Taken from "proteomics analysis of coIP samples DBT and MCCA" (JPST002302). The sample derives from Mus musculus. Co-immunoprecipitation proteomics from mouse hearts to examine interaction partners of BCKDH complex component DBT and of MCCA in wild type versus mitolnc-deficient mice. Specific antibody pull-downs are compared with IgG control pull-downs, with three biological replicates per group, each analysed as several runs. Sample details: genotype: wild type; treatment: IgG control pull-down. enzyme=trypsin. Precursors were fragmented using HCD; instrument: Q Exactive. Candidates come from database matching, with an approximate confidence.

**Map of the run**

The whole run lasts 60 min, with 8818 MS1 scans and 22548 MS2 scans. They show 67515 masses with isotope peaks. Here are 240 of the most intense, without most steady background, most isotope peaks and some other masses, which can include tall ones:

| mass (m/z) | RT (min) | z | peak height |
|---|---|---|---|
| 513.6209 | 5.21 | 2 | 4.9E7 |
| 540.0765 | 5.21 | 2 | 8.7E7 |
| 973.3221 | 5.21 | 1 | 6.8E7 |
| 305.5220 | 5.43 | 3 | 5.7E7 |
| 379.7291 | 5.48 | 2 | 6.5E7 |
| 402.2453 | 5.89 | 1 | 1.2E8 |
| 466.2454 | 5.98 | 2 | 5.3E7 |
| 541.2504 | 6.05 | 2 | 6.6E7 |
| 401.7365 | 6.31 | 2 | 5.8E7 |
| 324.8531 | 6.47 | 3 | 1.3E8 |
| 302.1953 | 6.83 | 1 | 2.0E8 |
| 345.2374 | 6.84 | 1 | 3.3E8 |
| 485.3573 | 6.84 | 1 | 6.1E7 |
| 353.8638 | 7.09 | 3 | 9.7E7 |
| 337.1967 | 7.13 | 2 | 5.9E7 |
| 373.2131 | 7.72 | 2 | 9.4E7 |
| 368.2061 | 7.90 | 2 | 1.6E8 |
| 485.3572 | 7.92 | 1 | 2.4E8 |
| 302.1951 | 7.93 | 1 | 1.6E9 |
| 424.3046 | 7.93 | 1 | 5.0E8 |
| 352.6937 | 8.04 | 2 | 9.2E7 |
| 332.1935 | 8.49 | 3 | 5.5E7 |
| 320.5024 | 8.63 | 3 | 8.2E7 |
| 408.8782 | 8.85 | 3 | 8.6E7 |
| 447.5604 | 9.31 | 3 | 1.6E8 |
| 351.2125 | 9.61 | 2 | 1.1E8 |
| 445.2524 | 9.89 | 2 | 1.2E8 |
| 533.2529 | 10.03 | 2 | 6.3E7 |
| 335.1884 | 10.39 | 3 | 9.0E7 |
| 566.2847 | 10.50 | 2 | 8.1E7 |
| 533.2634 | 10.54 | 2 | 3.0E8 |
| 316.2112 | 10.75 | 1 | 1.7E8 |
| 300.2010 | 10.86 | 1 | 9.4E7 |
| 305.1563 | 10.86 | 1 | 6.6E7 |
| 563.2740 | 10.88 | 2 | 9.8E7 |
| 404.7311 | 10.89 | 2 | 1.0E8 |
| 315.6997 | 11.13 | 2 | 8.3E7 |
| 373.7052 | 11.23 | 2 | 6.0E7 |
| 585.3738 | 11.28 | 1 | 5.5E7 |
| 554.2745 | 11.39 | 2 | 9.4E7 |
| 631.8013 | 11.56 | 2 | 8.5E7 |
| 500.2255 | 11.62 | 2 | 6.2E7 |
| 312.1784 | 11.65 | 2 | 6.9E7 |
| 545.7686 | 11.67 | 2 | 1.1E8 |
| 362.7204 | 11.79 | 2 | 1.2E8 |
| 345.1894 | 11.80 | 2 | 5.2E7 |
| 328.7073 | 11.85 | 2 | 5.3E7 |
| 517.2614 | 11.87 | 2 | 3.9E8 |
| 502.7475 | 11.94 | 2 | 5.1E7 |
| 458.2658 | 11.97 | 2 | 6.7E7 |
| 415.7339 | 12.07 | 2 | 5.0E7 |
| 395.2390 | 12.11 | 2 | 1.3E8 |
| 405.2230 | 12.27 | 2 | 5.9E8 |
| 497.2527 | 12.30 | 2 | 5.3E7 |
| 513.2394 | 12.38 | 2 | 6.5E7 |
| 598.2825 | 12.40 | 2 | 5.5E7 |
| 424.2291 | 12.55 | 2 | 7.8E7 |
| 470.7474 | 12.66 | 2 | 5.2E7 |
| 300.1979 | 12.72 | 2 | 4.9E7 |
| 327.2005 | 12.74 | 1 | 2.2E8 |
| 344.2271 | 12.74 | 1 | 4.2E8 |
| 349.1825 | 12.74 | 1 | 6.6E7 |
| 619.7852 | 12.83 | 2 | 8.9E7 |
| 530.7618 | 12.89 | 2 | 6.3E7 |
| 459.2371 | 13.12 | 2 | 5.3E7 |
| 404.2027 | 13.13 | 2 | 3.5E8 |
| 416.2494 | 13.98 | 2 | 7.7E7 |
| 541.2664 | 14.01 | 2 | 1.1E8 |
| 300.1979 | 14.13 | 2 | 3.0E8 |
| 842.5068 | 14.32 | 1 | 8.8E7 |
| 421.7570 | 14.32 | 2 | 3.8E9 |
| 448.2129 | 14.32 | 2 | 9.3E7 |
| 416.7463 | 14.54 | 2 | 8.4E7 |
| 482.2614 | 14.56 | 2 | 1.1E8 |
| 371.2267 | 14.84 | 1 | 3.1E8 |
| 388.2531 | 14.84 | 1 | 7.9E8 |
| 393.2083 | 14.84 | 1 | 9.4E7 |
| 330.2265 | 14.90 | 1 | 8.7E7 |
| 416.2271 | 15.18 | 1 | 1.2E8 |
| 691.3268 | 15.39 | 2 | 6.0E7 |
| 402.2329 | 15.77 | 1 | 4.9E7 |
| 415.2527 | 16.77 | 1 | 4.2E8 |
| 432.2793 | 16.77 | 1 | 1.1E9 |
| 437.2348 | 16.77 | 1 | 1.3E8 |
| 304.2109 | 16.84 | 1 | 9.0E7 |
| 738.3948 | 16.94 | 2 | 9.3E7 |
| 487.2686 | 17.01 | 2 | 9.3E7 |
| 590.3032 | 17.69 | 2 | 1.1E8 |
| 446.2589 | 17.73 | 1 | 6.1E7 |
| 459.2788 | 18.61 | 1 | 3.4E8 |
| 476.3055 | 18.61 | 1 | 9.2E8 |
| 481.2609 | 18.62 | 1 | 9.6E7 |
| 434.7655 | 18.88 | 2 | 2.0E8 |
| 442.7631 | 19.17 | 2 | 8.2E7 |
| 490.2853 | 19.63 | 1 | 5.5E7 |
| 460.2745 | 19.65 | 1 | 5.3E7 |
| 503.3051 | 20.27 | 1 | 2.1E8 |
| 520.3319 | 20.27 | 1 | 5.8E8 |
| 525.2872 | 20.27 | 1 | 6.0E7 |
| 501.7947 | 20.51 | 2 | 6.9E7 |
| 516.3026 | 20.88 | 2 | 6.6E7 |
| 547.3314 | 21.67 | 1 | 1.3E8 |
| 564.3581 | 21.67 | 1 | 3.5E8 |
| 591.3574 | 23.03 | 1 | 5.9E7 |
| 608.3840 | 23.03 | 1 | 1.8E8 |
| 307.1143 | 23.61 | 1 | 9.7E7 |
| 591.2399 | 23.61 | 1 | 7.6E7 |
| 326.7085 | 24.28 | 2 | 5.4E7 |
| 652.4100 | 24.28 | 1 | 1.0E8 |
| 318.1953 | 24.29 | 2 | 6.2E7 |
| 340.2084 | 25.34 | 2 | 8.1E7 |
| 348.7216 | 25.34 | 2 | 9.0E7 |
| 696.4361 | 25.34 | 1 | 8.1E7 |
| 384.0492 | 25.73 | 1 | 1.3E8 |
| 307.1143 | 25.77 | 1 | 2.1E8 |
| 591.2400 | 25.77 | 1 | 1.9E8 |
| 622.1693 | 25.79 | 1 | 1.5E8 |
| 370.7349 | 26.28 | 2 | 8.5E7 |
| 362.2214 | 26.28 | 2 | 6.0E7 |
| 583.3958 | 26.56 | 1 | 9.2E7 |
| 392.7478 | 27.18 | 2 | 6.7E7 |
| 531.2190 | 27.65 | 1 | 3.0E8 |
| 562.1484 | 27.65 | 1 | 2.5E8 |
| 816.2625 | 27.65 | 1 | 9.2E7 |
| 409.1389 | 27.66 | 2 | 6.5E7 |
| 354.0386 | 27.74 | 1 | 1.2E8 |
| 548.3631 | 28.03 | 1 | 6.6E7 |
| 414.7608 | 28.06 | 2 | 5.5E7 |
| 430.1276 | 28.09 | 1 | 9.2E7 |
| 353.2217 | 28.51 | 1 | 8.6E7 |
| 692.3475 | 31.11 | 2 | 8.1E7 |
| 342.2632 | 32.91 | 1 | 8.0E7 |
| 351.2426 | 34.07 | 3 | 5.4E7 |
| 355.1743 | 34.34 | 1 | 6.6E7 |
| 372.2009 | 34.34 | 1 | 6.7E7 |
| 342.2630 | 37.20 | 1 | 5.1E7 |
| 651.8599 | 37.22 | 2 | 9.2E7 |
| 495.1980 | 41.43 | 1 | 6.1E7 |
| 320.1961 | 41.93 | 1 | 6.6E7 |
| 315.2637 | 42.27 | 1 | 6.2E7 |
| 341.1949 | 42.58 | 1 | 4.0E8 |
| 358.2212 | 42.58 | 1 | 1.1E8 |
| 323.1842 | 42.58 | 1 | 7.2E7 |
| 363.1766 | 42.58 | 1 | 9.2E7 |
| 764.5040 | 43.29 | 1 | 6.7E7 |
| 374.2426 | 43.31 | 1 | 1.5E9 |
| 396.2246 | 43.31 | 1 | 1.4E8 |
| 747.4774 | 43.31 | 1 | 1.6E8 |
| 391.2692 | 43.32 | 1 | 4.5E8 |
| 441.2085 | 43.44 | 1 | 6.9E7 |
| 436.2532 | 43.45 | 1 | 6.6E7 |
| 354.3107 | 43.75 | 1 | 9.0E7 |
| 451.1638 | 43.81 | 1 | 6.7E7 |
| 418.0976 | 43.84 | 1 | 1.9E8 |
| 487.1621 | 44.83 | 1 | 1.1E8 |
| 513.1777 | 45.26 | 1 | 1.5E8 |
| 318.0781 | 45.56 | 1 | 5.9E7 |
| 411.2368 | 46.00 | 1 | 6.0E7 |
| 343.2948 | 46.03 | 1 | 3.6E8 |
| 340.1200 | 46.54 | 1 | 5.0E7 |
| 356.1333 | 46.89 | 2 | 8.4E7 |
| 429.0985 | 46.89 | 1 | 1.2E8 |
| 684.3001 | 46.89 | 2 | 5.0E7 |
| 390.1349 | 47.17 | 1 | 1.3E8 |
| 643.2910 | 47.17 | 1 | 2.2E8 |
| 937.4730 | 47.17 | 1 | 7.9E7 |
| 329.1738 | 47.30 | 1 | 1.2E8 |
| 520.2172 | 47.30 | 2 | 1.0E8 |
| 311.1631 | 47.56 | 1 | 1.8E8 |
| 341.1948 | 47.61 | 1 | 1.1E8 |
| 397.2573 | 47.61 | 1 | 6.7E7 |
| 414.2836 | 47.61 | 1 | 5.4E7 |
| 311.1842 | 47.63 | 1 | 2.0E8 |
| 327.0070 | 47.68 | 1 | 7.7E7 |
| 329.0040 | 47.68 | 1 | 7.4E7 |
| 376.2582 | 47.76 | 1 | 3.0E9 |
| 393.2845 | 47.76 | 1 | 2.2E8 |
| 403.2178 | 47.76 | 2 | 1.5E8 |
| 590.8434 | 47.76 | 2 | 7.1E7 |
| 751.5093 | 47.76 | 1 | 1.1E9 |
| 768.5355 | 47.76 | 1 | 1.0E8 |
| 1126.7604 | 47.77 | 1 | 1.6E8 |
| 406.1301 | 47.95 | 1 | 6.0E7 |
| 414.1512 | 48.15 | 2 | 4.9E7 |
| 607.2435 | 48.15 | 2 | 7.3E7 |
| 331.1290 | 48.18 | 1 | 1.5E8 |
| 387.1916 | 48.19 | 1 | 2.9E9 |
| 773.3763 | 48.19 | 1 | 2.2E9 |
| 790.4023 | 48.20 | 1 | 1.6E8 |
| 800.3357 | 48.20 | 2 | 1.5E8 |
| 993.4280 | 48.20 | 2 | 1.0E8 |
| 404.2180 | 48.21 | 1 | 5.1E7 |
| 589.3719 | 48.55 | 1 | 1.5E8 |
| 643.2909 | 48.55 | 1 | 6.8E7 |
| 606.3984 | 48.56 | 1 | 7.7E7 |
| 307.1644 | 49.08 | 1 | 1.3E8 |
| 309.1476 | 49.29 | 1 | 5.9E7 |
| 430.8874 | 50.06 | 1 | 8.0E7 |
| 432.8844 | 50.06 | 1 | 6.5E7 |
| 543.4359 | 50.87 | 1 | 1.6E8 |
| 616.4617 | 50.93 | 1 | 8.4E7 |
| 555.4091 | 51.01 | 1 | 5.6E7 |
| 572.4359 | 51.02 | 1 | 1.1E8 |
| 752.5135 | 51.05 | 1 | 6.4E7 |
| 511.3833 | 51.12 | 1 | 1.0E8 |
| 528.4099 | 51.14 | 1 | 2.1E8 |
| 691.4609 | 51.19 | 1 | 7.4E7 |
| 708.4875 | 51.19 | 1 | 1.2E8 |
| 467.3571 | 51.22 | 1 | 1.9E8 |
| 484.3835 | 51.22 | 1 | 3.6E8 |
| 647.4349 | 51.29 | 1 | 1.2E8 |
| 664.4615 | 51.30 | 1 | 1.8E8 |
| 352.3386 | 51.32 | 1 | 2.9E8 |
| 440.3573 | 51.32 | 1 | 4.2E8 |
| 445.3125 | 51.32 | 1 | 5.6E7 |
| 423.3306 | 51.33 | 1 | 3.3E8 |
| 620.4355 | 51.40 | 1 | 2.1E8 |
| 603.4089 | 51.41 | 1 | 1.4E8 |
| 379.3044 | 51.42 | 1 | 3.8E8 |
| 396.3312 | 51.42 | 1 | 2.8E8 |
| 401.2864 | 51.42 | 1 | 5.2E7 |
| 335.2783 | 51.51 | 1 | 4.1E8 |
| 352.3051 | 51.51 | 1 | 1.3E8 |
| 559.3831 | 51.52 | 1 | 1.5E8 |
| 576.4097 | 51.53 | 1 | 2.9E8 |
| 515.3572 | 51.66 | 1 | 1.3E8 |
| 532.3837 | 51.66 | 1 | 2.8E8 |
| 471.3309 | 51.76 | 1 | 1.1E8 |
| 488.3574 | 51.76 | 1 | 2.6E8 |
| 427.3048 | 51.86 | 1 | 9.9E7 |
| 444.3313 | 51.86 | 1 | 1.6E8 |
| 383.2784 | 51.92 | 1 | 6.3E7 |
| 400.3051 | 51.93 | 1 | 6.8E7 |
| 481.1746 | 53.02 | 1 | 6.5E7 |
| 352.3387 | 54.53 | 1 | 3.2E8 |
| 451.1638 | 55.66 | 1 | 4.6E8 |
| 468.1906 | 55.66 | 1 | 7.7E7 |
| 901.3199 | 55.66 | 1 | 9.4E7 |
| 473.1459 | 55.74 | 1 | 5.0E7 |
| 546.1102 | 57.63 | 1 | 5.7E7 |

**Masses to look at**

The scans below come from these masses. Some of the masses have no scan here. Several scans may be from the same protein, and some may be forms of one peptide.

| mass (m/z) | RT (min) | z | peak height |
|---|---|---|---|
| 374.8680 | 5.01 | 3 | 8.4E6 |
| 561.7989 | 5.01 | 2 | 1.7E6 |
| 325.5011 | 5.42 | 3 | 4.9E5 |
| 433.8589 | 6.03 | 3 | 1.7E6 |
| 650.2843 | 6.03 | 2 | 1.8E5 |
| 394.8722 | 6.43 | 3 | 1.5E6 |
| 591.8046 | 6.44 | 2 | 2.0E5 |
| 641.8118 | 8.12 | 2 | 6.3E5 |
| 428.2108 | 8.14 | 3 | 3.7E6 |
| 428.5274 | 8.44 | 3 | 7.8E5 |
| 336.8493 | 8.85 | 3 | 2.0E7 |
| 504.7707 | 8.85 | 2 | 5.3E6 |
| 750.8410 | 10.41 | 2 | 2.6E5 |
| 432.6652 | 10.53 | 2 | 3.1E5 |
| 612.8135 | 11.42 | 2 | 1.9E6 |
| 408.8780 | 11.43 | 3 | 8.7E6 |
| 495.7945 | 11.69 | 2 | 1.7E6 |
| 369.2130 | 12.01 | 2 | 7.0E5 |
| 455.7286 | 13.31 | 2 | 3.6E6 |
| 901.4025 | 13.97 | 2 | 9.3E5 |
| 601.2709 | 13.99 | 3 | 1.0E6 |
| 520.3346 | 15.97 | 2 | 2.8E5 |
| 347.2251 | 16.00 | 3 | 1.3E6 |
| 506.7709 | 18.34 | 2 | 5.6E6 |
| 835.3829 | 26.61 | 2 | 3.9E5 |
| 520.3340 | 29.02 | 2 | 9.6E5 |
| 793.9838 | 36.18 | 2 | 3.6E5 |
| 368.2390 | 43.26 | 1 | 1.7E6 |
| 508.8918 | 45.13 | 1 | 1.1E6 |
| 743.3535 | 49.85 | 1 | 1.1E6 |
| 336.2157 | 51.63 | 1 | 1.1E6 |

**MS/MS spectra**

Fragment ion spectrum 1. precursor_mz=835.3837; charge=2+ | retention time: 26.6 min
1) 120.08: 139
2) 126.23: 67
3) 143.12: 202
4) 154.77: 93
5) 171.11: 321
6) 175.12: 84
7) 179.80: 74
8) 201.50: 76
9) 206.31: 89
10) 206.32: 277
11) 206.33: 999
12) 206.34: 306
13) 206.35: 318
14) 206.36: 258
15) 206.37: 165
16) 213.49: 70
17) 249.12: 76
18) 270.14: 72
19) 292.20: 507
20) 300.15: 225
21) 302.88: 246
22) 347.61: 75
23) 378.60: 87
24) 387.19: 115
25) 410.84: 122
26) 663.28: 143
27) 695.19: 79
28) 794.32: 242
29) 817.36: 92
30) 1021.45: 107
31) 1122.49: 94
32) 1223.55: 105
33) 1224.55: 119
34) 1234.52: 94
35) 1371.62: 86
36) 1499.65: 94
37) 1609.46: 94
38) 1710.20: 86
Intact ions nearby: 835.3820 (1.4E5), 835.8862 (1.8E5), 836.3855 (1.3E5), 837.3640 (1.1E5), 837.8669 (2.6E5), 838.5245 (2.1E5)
Annotation: y5 (663.28) | y6 (794.32) | y8 (1021.45) | y9 (1122.49) | y10 (1223.55) | y12 (1499.65) | b2 (171.11) | b3 (300.15) | y3-H2O (387.19) | a2 (143.12) | immonium F (120.08) | y10 isotope (1224.55)
Sequences that fit: {"VAEFTTNLMEEEEK": 0.99}
Protein: Myosin-9 (Myh9, Q8VDD5)

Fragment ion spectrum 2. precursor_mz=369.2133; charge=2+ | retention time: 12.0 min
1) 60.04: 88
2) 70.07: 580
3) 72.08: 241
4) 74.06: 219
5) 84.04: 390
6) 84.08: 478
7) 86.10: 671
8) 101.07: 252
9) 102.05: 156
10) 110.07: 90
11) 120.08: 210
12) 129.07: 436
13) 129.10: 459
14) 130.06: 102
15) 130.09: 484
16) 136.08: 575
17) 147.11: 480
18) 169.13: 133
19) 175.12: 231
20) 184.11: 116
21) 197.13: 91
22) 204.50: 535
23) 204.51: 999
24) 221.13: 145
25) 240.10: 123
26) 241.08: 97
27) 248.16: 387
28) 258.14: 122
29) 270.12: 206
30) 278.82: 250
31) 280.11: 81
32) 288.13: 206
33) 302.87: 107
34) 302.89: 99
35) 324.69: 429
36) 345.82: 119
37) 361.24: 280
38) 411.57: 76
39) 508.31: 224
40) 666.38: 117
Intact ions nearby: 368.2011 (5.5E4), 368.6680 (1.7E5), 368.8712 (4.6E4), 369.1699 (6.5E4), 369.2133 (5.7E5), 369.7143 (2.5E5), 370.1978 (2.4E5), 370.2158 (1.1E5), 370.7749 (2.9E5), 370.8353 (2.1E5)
Annotation: y1 (147.11) | y2 (248.16) | y3 (361.24) | y4 (508.31) | y6 (666.38) | b2 (129.07) | y1-H2O (129.10) | y1-NH3 (130.09) | y6-H2O++ (324.69) | a2 (101.07) | immonium T (74.06) | immonium K-NH3 (84.08) | immonium L/I (86.10) | immonium F (120.08)
Sequences that fit: {"AGTFLTK": 0.99}
Protein: Laminin subunit alpha-2 (Lama2, Q60675)

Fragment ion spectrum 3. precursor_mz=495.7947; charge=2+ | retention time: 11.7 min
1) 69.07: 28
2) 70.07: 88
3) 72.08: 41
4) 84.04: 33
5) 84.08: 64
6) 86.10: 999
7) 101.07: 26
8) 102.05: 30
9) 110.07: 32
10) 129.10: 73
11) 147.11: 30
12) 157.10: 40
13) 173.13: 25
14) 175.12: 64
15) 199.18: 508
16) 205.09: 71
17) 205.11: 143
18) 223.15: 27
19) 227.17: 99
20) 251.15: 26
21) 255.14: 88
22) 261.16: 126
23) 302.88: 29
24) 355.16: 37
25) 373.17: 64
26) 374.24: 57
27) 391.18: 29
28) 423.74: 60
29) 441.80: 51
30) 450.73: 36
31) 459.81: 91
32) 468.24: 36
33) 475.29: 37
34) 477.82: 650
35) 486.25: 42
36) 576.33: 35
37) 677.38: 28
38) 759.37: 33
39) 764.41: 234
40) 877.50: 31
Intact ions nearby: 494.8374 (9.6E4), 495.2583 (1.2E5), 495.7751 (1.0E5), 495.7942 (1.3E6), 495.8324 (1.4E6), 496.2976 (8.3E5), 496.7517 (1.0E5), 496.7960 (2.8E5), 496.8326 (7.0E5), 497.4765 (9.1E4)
Annotation: y1 (147.11) | y2 (261.16) | y3 (374.24) | y4 (475.29) | y5 (576.33) | y6 (677.38) | y7 (764.41) | y8 (877.50) | b2 (227.17) | y1-H2O (129.10) | a2 (199.18) | internal STTT (391.18) | immonium K-NH3 (84.08) | immonium L/I (86.10)
Sequences that fit: {"IISTTTLNK": 0.99}

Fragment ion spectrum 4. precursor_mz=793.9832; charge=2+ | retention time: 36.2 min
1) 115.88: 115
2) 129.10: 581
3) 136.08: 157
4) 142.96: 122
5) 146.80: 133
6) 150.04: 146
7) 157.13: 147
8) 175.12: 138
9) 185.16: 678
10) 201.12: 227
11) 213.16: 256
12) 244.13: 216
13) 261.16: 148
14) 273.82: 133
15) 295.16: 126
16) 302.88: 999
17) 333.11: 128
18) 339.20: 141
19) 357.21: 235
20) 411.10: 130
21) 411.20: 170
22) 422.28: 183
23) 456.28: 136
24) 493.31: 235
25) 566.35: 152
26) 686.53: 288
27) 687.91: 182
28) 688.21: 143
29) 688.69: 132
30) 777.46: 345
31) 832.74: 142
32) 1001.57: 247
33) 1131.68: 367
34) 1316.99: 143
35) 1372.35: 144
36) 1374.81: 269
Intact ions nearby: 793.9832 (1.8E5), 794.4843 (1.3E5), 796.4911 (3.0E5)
Annotation: y3 (422.28) | y4 (493.31) | y7 (777.46) | y10 (1131.68) | y10++ (566.35) | y13 (1374.81) | y13++ (687.91) | b2 (213.16) | b4 (357.21) | b5 (456.28) | y1-H2O (129.10) | y9-NH3 (1001.57) | b4-H2O (339.20) | a2 (185.16) | internal IS (201.12) | internal SGV (244.13)
Sequences that fit: {"VISGVLQLGNIAFKK": 0.90}
Protein: Myosin-9 (Myh9, Q8VDD5)

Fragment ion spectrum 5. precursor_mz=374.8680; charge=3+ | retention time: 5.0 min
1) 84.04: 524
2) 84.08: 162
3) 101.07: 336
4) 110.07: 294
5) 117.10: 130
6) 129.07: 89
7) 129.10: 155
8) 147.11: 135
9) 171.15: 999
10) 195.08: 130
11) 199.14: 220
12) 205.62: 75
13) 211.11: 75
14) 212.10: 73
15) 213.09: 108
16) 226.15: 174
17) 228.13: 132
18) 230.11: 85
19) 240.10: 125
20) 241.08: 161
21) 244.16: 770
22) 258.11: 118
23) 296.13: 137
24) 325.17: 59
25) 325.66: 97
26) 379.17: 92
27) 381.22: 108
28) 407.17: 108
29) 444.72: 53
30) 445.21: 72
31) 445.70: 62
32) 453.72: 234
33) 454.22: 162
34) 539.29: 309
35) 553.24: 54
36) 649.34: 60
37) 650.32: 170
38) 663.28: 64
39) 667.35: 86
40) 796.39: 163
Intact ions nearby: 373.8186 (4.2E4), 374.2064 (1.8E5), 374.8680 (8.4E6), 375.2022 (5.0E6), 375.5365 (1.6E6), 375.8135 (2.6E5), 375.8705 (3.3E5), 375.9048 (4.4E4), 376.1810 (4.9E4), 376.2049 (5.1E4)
Annotation: y1 (147.11) | y2 (244.16) | y3 (381.22) | y5 (539.29) | y6 (667.35) | y7 (796.39) | b2 (199.14) | y1-H2O (129.10) | y2-H2O (226.15) | y6-H2O (649.34) | y6-NH3 (650.32) | y6-H2O++ (325.17) | y6-NH3++ (325.66) | y8-H2O++ (453.72) | y8-NH3++ (454.22) | a2 (171.15) | internal VQ (228.13) | internal QE-CO (230.11) | internal QE-H2O (240.10) | internal QE (258.11) | internal GTH (296.13) | immonium E-H2O (84.04) | immonium K-NH3 (84.08) | immonium Q (101.07) | immonium H (110.07)
Sequences that fit: {"VVQEQGTHPK": 0.99}
Protein: Myosin-9 (Myh9, Q8VDD5)

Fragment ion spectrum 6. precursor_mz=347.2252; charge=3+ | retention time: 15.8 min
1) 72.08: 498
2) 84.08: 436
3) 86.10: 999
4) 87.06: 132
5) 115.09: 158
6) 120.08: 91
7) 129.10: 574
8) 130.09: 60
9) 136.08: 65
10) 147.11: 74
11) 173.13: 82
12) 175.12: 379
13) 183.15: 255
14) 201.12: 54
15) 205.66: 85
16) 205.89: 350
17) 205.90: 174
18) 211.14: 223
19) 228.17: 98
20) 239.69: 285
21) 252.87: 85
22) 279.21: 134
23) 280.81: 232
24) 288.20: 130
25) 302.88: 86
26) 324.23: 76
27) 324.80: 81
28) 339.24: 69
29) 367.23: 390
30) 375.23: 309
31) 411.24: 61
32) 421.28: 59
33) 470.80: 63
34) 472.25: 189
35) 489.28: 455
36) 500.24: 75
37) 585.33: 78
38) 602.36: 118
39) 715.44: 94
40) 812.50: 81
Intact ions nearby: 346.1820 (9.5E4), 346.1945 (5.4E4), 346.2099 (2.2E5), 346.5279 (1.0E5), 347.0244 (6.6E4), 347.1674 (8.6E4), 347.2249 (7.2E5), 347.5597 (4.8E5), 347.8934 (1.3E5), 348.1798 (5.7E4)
Annotation: y1 (175.12) | y2 (288.20) | y3 (375.23) | y4 (489.28) | y5 (602.36) | y6 (715.44) | y7 (812.50) | y8++ (470.80) | b2 (228.17) | y4-NH3 (472.25) | y5-NH3 (585.33) | b2-NH3 (211.14) | b4-NH3 (421.28) | internal SI-CO (173.13) | internal SI (201.12) | internal PLL (324.23) | internal KPL (339.24) | immonium V (72.08) | immonium K-NH3 (84.08) | immonium L/I (86.10) | immonium N (87.06)
Sequences that fit: {"VKPLLNSIR": 0.99}
Protein: Myosin-9 (Myh9, Q8VDD5)

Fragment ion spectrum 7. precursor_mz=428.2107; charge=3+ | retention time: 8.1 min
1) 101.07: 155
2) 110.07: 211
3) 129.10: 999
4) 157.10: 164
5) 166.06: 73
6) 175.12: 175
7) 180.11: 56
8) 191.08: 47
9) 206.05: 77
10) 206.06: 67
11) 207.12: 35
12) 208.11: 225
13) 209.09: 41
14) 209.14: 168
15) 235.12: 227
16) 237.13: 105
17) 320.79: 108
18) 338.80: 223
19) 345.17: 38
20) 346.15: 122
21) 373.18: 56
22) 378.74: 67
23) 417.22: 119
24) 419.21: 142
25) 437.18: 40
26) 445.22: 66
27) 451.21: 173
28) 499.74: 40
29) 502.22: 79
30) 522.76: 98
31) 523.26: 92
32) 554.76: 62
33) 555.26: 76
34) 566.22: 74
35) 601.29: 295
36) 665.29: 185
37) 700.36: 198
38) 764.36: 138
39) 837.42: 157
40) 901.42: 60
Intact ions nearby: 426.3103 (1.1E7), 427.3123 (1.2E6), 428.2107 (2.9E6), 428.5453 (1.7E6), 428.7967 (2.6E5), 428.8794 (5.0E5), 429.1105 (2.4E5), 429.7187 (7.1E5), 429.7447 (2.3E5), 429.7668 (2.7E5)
Annotation: y1 (175.12) | y3 (437.18) | y4 (566.22) | y5 (665.29) | y6 (764.36) | y7 (901.42) | y7++ (451.21) | y8++ (499.74) | b2 (157.10) | b10++ (554.76) | y3-CH4SO (373.18) | y4-CH4SO (502.22) | y5-CH4SO (601.29) | y6-CH4SO (700.36) | y7-CH4SO (837.42) | y7-CH4SO++ (419.21) | y9-NH3++ (555.26) | a2 (129.10) | internal PH-CO (207.12) | internal HV-CO (209.14) | internal PH (235.12) | internal HV (237.13) | immonium Q (101.07) | immonium H (110.07)
Sequences that fit: {"GVQPHVVEM(ox)DR": 0.99}
Protein: Nebulette (Nebl, B7ZCI2)

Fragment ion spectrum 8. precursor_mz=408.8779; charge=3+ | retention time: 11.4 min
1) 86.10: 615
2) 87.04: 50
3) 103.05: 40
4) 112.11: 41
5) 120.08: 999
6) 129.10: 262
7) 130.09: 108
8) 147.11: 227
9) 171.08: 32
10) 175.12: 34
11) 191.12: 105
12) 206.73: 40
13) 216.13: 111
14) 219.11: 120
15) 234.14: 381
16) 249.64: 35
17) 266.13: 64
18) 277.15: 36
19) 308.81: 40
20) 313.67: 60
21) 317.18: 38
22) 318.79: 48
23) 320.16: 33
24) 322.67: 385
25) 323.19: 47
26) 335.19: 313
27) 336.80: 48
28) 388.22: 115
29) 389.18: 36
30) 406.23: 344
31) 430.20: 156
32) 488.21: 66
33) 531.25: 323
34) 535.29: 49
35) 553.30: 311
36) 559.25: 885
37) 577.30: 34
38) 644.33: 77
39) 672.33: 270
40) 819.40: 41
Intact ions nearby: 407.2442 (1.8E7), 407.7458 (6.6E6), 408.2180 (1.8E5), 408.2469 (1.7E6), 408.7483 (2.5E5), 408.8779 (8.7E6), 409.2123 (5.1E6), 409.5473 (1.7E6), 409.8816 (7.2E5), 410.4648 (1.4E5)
Annotation: y1 (147.11) | y2 (234.14) | y3 (335.19) | y4 (406.23) | y5 (553.30) | y5++ (277.15) | y10++ (577.30) | b4 (430.20) | b5 (559.25) | b6 (672.33) | b7 (819.40) | y1-H2O (129.10) | y1-NH3 (130.09) | y2-H2O (216.13) | y3-H2O (317.18) | y4-H2O (388.22) | y5-H2O (535.29) | b10-NH3++ (531.25) | a6 (644.33) | internal FA-CO (191.12) | internal FA (219.11) | internal FAT (320.16) | internal SRDE (488.21) | immonium L/I (86.10) | immonium F (120.08)
Sequences that fit: {"ASRDEIFATSK": 0.99}
Protein: Myosin-11 (Myh11, O08638)

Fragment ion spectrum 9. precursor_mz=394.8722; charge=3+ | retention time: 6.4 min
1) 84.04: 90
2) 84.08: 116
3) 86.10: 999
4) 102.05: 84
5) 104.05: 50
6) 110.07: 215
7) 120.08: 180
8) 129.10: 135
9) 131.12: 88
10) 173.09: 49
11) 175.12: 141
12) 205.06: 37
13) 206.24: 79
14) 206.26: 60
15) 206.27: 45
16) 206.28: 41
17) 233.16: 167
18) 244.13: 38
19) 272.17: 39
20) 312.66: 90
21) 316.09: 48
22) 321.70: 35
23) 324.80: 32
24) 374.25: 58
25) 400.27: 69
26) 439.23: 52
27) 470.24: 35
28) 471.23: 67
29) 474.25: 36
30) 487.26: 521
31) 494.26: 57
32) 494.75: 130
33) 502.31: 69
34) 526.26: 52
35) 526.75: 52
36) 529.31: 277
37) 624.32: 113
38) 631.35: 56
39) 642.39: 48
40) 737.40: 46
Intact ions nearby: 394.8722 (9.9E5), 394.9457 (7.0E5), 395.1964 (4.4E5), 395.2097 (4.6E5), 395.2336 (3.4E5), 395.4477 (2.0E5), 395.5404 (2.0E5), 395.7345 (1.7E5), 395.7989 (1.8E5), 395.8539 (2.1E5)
Annotation: y1 (175.12) | y4 (487.26) | y4++ (244.13) | y5 (624.32) | y5++ (312.66) | y6 (737.40) | y8++ (471.23) | y4-NH3 (470.24) | y8-CH4SO++ (439.23) | y9-H2O++ (526.26) | y9-NH3++ (526.75) | internal GM(ox) (205.06) | immonium Q-NH3 (84.04) | immonium L/I (86.10) | immonium M (104.05) | immonium H (110.07)
Sequences that fit: {"IQGM(ox)LHPNTR": 0.99}
Protein: Laminin subunit beta-2 (Lamb2, Q61292)

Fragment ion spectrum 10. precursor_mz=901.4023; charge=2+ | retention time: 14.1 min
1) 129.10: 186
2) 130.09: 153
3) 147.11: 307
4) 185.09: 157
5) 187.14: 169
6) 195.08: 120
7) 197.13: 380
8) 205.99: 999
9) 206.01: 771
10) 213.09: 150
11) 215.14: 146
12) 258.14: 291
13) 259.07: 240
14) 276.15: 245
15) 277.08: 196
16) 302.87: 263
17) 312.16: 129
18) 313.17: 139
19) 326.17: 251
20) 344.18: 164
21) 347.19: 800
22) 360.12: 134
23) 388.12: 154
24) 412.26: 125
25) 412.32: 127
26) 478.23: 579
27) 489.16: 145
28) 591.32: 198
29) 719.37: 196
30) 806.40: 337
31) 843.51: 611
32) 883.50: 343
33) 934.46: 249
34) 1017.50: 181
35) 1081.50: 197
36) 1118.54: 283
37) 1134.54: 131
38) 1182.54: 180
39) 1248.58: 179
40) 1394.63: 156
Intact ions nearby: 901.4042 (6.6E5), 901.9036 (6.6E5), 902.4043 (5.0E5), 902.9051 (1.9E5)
Annotation: y1 (147.11) | y2 (276.15) | y3 (347.19) | y4 (478.23) | y5 (591.32) | y6 (719.37) | y7 (806.40) | y8 (934.46) | y9 (1081.50) | y10 (1182.54) | b2 (215.14) | b3 (344.18) | y1-H2O (129.10) | y1-NH3 (130.09) | y2-H2O (258.14) | y9-CH4SO (1017.50) | y10-CH4SO (1118.54) | b2-H2O (197.13) | b3-H2O (326.17) | a2 (187.14) | internal EM(ox)-H2O (259.07) | internal EM(ox) (277.08)
Sequences that fit: {"LTEM(ox)ETM(ox)QSQLMAEK": 0.99}
Protein: Myosin-9 (Myh9, Q8VDD5)

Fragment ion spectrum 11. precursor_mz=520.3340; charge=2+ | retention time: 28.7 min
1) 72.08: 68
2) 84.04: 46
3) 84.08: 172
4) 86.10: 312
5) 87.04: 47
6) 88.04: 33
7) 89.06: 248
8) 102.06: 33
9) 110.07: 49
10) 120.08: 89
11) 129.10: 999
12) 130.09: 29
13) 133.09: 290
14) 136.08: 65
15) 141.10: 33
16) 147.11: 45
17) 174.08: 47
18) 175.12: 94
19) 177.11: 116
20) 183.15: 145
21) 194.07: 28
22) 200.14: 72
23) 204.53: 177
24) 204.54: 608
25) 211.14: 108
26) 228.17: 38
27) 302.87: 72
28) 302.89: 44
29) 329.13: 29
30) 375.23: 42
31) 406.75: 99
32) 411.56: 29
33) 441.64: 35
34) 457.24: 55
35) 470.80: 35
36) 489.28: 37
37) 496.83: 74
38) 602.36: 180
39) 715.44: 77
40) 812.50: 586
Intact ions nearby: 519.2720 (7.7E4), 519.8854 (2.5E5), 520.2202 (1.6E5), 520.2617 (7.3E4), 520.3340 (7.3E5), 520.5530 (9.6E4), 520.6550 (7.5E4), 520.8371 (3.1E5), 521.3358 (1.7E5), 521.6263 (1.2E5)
Same neutral mass as scan 6, at another charge, but 13 min later. Shared peaks include scan 6's b2, y1, y3, y4, y5, y6, y7 and y8++.
Annotation: y1 (175.12) | y3 (375.23) | y4 (489.28) | y5 (602.36) | y6 (715.44) | y7 (812.50) | y7++ (406.75) | y8++ (470.80) | b2 (228.17) | b2-NH3 (211.14) | immonium V (72.08) | immonium K-NH3 (84.08) | immonium L/I (86.10)
Sequences that fit: {"VKPLLNSIR": 0.99}
Protein: Myosin-9 (Myh9, Q8VDD5)

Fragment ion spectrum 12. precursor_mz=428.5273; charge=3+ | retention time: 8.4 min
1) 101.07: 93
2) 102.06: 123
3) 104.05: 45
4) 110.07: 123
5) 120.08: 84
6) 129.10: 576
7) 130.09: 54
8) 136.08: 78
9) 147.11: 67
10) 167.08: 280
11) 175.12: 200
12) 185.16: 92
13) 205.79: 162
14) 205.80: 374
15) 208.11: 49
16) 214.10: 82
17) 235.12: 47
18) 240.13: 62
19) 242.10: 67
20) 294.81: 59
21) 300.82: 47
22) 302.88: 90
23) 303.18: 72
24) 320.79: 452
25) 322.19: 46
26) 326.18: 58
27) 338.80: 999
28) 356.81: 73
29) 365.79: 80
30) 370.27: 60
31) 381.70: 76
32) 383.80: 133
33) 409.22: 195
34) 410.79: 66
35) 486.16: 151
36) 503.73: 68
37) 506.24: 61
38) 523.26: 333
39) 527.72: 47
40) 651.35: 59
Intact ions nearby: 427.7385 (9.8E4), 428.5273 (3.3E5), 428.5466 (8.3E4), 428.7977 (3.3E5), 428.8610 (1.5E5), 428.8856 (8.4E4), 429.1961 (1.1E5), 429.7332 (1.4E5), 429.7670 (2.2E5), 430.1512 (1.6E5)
Annotation: y1 (175.12) | y2 (322.19) | y3 (409.22) | y4 (523.26) | y5 (651.35) | y5++ (326.18) | y4-NH3 (506.24) | y6-H2O++ (381.70) | y8-H2O++ (503.73) | b2-H2O (242.10) | b4-H2O (486.16) | a1 (101.07) | immonium E (102.06) | immonium M (104.05) | immonium F (120.08)
Sequences that fit: {"QMEDEKNSFR": 0.99}
Protein: Myosin-9 (Myh9, Q8VDD5)

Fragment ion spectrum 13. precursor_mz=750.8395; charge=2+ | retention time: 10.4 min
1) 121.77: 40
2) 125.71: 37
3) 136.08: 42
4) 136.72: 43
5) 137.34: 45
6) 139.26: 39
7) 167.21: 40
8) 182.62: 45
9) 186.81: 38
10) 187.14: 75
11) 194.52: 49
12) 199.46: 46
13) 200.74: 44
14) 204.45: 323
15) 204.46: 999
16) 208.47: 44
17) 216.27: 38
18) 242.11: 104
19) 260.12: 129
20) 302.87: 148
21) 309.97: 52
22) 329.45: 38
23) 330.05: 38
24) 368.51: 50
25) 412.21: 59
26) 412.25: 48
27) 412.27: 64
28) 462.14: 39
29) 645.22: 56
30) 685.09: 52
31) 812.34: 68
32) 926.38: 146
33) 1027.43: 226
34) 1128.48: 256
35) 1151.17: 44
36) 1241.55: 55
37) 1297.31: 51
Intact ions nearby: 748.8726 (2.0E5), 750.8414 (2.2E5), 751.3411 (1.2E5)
Annotation: y6 (812.34) | y7 (926.38) | y8 (1027.43) | y9 (1128.48) | y10 (1241.55) | b3 (260.12) | b3-H2O (242.11)
Sequences that fit: {"TGTLTTNQM(diox)SVC(cam)R": 0.40, "none of these": 0.60}
Protein: Sarcoplasmic/endoplasmic reticulum calcium ATPase 2 (Atp2a2, O55143) (or a close relative), if the peptide is right

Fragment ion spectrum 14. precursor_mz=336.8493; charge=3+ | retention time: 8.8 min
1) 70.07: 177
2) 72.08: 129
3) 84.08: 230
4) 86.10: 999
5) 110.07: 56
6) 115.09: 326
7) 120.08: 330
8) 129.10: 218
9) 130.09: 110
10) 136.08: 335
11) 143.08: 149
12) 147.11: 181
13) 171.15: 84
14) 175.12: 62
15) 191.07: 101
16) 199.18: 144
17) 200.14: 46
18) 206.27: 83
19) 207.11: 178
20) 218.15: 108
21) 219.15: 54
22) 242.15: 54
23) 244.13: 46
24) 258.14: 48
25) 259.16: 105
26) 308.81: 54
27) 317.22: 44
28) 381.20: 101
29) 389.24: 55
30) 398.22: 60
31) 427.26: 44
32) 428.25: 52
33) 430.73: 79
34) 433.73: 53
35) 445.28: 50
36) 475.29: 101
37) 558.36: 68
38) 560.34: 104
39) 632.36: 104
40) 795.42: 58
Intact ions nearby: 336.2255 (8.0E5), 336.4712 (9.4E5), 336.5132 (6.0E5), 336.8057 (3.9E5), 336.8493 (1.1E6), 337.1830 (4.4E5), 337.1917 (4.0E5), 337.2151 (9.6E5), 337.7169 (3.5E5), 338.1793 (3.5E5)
Annotation: y1 (147.11) | y3 (389.24) | y5 (632.36) | y6 (795.42) | y6++ (398.22) | y7++ (433.73) | b2 (143.08) | y1-H2O (129.10) | y1-NH3 (130.09) | y2-H2O (258.14) | a2 (115.09) | internal DK (244.13) | immonium K-NH3 (84.08) | immonium L/I (86.10) | immonium Y (136.08)
Sequences that fit: {"AAAYDKLEK": 0.99}
Protein: Myosin-11 (Myh11, O08638)

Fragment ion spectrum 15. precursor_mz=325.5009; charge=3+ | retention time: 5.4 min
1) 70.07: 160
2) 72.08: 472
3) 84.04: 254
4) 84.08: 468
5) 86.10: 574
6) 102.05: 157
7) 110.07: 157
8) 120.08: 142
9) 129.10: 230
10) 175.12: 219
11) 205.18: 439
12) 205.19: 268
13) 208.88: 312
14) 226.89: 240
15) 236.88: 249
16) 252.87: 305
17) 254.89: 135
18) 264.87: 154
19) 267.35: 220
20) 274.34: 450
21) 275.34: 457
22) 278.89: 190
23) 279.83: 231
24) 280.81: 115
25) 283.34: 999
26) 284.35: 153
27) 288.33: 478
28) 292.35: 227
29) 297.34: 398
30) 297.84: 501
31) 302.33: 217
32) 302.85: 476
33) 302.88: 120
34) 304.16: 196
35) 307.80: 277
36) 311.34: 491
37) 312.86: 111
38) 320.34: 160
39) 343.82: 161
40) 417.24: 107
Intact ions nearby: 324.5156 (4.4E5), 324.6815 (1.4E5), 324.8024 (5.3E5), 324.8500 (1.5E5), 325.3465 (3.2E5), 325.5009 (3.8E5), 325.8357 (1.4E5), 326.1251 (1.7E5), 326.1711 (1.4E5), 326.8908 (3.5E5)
Annotation: no assignments
Sequences that fit: none found

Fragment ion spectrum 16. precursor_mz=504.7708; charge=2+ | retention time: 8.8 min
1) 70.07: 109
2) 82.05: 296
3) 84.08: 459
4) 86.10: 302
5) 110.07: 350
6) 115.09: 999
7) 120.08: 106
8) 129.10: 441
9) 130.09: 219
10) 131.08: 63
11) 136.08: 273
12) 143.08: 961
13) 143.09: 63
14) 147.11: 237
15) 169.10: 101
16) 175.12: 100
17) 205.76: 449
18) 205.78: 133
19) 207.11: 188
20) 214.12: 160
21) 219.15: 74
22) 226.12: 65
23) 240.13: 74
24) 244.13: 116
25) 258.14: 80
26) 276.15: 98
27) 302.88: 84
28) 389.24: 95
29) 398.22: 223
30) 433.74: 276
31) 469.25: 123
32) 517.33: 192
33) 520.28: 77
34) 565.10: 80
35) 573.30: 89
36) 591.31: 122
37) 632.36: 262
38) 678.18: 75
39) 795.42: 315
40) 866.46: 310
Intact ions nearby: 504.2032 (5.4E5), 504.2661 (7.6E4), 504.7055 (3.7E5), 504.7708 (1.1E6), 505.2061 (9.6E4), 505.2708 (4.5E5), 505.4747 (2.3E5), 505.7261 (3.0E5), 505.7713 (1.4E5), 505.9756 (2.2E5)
Same neutral mass as scan 14, in a different charge state and at about the same time. Recurring here: that scan's b2, y1, y3, y5, y6, y6++ and y7++.
Annotation: y1 (147.11) | y2 (276.15) | y3 (389.24) | y4 (517.33) | y5 (632.36) | y6 (795.42) | y6++ (398.22) | y7 (866.46) | y7++ (433.74) | y8++ (469.25) | b2 (143.08) | b3 (214.12) | y1-H2O (129.10) | y1-NH3 (130.09) | y2-H2O (258.14) | a2 (115.09) | internal DK (244.13) | internal YDKL (520.28) | immonium K-NH3 (84.08) | immonium L/I (86.10) | immonium Y (136.08)
Sequences that fit: {"AAAYDKLEK": 0.99}
Protein: Myosin-11 (Myh11, O08638)

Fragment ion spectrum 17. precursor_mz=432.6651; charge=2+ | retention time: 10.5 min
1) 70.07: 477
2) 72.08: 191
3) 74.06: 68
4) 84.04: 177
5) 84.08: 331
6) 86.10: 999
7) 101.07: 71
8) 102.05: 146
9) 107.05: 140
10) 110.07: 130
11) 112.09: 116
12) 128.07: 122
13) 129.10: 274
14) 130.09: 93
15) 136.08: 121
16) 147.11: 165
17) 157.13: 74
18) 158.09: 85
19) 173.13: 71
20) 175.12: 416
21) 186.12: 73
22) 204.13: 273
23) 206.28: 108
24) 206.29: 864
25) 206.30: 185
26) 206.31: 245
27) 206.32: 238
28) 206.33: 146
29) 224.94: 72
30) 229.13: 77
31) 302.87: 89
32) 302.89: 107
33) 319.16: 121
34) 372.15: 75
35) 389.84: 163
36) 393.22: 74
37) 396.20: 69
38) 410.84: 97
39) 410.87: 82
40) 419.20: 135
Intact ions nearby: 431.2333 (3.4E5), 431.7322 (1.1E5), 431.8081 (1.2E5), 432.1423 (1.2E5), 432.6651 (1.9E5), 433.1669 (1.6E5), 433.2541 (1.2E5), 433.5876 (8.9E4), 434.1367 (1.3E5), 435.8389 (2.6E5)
Annotation: no assignments
Sequences that fit: unassigned

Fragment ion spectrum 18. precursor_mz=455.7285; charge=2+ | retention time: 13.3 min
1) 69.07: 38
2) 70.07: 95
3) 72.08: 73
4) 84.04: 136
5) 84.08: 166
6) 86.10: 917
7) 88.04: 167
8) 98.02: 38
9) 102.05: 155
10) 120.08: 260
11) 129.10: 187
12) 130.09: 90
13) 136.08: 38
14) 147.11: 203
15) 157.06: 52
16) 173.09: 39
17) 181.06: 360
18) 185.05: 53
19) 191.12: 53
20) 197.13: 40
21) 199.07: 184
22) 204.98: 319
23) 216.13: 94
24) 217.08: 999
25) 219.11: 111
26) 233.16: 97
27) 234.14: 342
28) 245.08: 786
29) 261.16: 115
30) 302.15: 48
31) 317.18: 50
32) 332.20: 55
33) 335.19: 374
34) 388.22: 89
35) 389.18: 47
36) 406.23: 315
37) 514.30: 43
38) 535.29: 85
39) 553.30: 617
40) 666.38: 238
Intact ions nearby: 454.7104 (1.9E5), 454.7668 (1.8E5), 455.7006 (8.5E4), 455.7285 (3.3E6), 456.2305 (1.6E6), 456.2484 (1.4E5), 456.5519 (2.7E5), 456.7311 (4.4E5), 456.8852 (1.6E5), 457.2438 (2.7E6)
Compared with scan 8, the neutral mass is about 314.17 Da lighter. The peaks in common include that scan's y1, y2, y3, y4 and y5. Moved by the same mass: that scan's b5 to 245.08 (b2 here).
Annotation: y1 (147.11) | y2 (234.14) | y3 (335.19) | y4 (406.23) | y5 (553.30) | y6 (666.38) | b2 (245.08) | y1-H2O (129.10) | y1-NH3 (130.09) | y2-H2O (216.13) | y3-H2O (317.18) | y4-H2O (388.22) | y5-H2O (535.29) | a1 (88.04) | a2 (217.08) | internal AT (173.09) | internal FA-CO (191.12) | internal FA (219.11) | internal IF-CO (233.16) | internal IF (261.16) | internal IFA (332.20) | immonium E-H2O (84.04) | immonium K-NH3 (84.08) | immonium L/I (86.10) | immonium E (102.05) | immonium F (120.08)
Sequences that fit: {"DEIFATSK": 0.99}
Protein: Myosin-11 (Myh11, O08638)

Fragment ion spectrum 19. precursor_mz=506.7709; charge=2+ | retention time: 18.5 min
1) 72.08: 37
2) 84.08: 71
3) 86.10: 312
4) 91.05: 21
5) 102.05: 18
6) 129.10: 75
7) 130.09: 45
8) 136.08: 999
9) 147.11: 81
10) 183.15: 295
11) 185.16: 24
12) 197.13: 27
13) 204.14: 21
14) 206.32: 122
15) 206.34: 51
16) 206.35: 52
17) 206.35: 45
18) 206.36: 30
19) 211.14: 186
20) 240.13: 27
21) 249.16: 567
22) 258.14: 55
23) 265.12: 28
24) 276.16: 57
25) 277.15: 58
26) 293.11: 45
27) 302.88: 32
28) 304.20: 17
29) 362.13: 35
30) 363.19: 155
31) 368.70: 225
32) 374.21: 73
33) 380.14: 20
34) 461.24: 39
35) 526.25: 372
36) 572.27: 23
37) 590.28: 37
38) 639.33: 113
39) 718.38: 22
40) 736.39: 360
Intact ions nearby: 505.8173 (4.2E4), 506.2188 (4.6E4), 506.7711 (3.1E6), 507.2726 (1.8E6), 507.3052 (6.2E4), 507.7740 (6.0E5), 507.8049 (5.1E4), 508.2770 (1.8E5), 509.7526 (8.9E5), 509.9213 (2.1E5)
Annotation: y1 (147.11) | y2 (276.16) | y3 (363.19) | y4 (526.25) | y5 (639.33) | y6 (736.39) | y6++ (368.70) | b2 (277.15) | b3 (374.21) | y1-H2O (129.10) | y1-NH3 (130.09) | y2-H2O (258.14) | y6-H2O (718.38) | a2 (249.16) | internal LP-CO (183.15) | internal LP (211.14) | internal YSE-H2O (362.13) | internal YSE (380.14) | internal PIYS (461.24) | internal PIYSE (590.28) | immonium K-NH3 (84.08) | immonium L/I (86.10) | immonium E (102.05) | immonium Y (136.08)
Sequences that fit: {"YLPIYSEK": 0.99}
Protein: Myosin-11 (Myh11, O08638)

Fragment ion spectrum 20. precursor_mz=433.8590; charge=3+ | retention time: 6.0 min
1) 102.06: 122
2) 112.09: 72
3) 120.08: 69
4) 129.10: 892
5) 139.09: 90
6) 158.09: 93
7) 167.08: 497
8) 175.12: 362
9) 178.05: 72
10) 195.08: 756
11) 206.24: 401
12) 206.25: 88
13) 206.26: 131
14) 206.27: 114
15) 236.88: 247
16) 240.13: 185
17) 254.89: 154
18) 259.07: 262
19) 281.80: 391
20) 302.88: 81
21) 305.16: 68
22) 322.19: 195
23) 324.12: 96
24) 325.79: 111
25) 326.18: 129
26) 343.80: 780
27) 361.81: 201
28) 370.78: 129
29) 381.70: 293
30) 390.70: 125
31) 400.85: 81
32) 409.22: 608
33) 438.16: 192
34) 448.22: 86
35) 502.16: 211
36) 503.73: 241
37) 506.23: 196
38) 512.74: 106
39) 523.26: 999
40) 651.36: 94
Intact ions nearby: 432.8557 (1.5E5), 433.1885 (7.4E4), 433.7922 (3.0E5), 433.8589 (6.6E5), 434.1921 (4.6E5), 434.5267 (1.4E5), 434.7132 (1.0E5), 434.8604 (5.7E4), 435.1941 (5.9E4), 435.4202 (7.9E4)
Against scan 12, the neutral mass is about 16.00 Da heavier. Shared peaks include that scan's y1, y2, y3, y4, y5 and y5++.
Annotation: y1 (175.12) | y2 (322.19) | y3 (409.22) | y4 (523.26) | y5 (651.36) | y5++ (326.18) | y6++ (390.70) | y7++ (448.22) | y8++ (512.74) | y1-NH3 (158.09) | y2-NH3 (305.16) | y4-NH3 (506.23) | y6-H2O++ (381.70) | y8-H2O++ (503.73) | b2-NH3 (259.07) | b4-H2O (502.16) | immonium E (102.06) | immonium R-NH3 (112.09) | immonium F (120.08)
Sequences that fit: {"QM(ox)EDEKNSFR": 0.99}
Protein: Myosin-9 (Myh9, Q8VDD5)

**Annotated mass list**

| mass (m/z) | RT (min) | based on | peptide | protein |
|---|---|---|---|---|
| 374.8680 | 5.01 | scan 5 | VVQEQGTHPK | Myh9 |
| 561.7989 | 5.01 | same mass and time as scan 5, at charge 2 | VVQEQGTHPK | Myh9 |
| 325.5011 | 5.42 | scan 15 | unlabelled | - |
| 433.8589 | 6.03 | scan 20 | QM(ox)EDEKNSFR | Myh9 |
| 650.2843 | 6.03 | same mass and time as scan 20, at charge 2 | QM(ox)EDEKNSFR | Myh9 |
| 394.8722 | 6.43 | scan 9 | IQGM(ox)LHPNTR | Lamb2 |
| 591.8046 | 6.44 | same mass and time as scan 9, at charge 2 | IQGM(ox)LHPNTR | Lamb2 |
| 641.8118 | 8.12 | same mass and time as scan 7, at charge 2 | GVQPHVVEM(ox)DR | Nebl |
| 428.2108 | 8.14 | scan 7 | GVQPHVVEM(ox)DR | Nebl |
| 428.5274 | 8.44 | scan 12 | QMEDEKNSFR | Myh9 |
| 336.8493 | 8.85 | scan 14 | AAAYDKLEK | Myh11 |
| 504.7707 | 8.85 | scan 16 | AAAYDKLEK | Myh11 |
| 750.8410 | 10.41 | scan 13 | TGTLTTNQM(diox)SVC(cam)R (only a guess) | Atp2a2 (or a close relative), if the peptide is right |
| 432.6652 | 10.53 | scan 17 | unlabelled | - |
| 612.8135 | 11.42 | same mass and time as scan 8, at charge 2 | ASRDEIFATSK | Myh11 |
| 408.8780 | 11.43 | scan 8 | ASRDEIFATSK | Myh11 |
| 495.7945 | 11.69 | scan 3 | IISTTTLNK | - |
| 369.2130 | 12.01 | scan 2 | AGTFLTK | Lama2 |
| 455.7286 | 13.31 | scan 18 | DEIFATSK | Myh11 |
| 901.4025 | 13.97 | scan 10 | LTEM(ox)ETM(ox)QSQLMAEK | Myh9 |
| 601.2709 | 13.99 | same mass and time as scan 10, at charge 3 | LTEM(ox)ETM(ox)QSQLMAEK | Myh9 |
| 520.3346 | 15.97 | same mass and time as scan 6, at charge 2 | VKPLLNSIR | Myh9 |
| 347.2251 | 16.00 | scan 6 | VKPLLNSIR | Myh9 |
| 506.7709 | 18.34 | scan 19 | YLPIYSEK | Myh11 |
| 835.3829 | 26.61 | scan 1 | VAEFTTNLMEEEEK | Myh9 |
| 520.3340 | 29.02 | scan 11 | VKPLLNSIR | Myh9 |
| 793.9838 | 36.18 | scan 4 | VISGVLQLGNIAFKK | Myh9 |
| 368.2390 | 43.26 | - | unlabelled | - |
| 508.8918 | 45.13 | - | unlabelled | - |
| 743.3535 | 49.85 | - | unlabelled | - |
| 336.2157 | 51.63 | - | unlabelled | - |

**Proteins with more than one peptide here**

- Scans 1, 4, 5, 6, 10, 11, 12 and 20: 6 peptides of Myosin-9 (Myh9, Q8VDD5). These scans cover residues 342-356, 546-555, 834-842, 868-882, 1001-1014 and 1333-1342 of its 1960 residues.
- Scans 8, 14, 16, 18 and 19: 4 peptides of Myosin-11 (Myh11, O08638). These scans cover residues 130-137, 1412-1420 and 1666-1676 of its 1972 residues.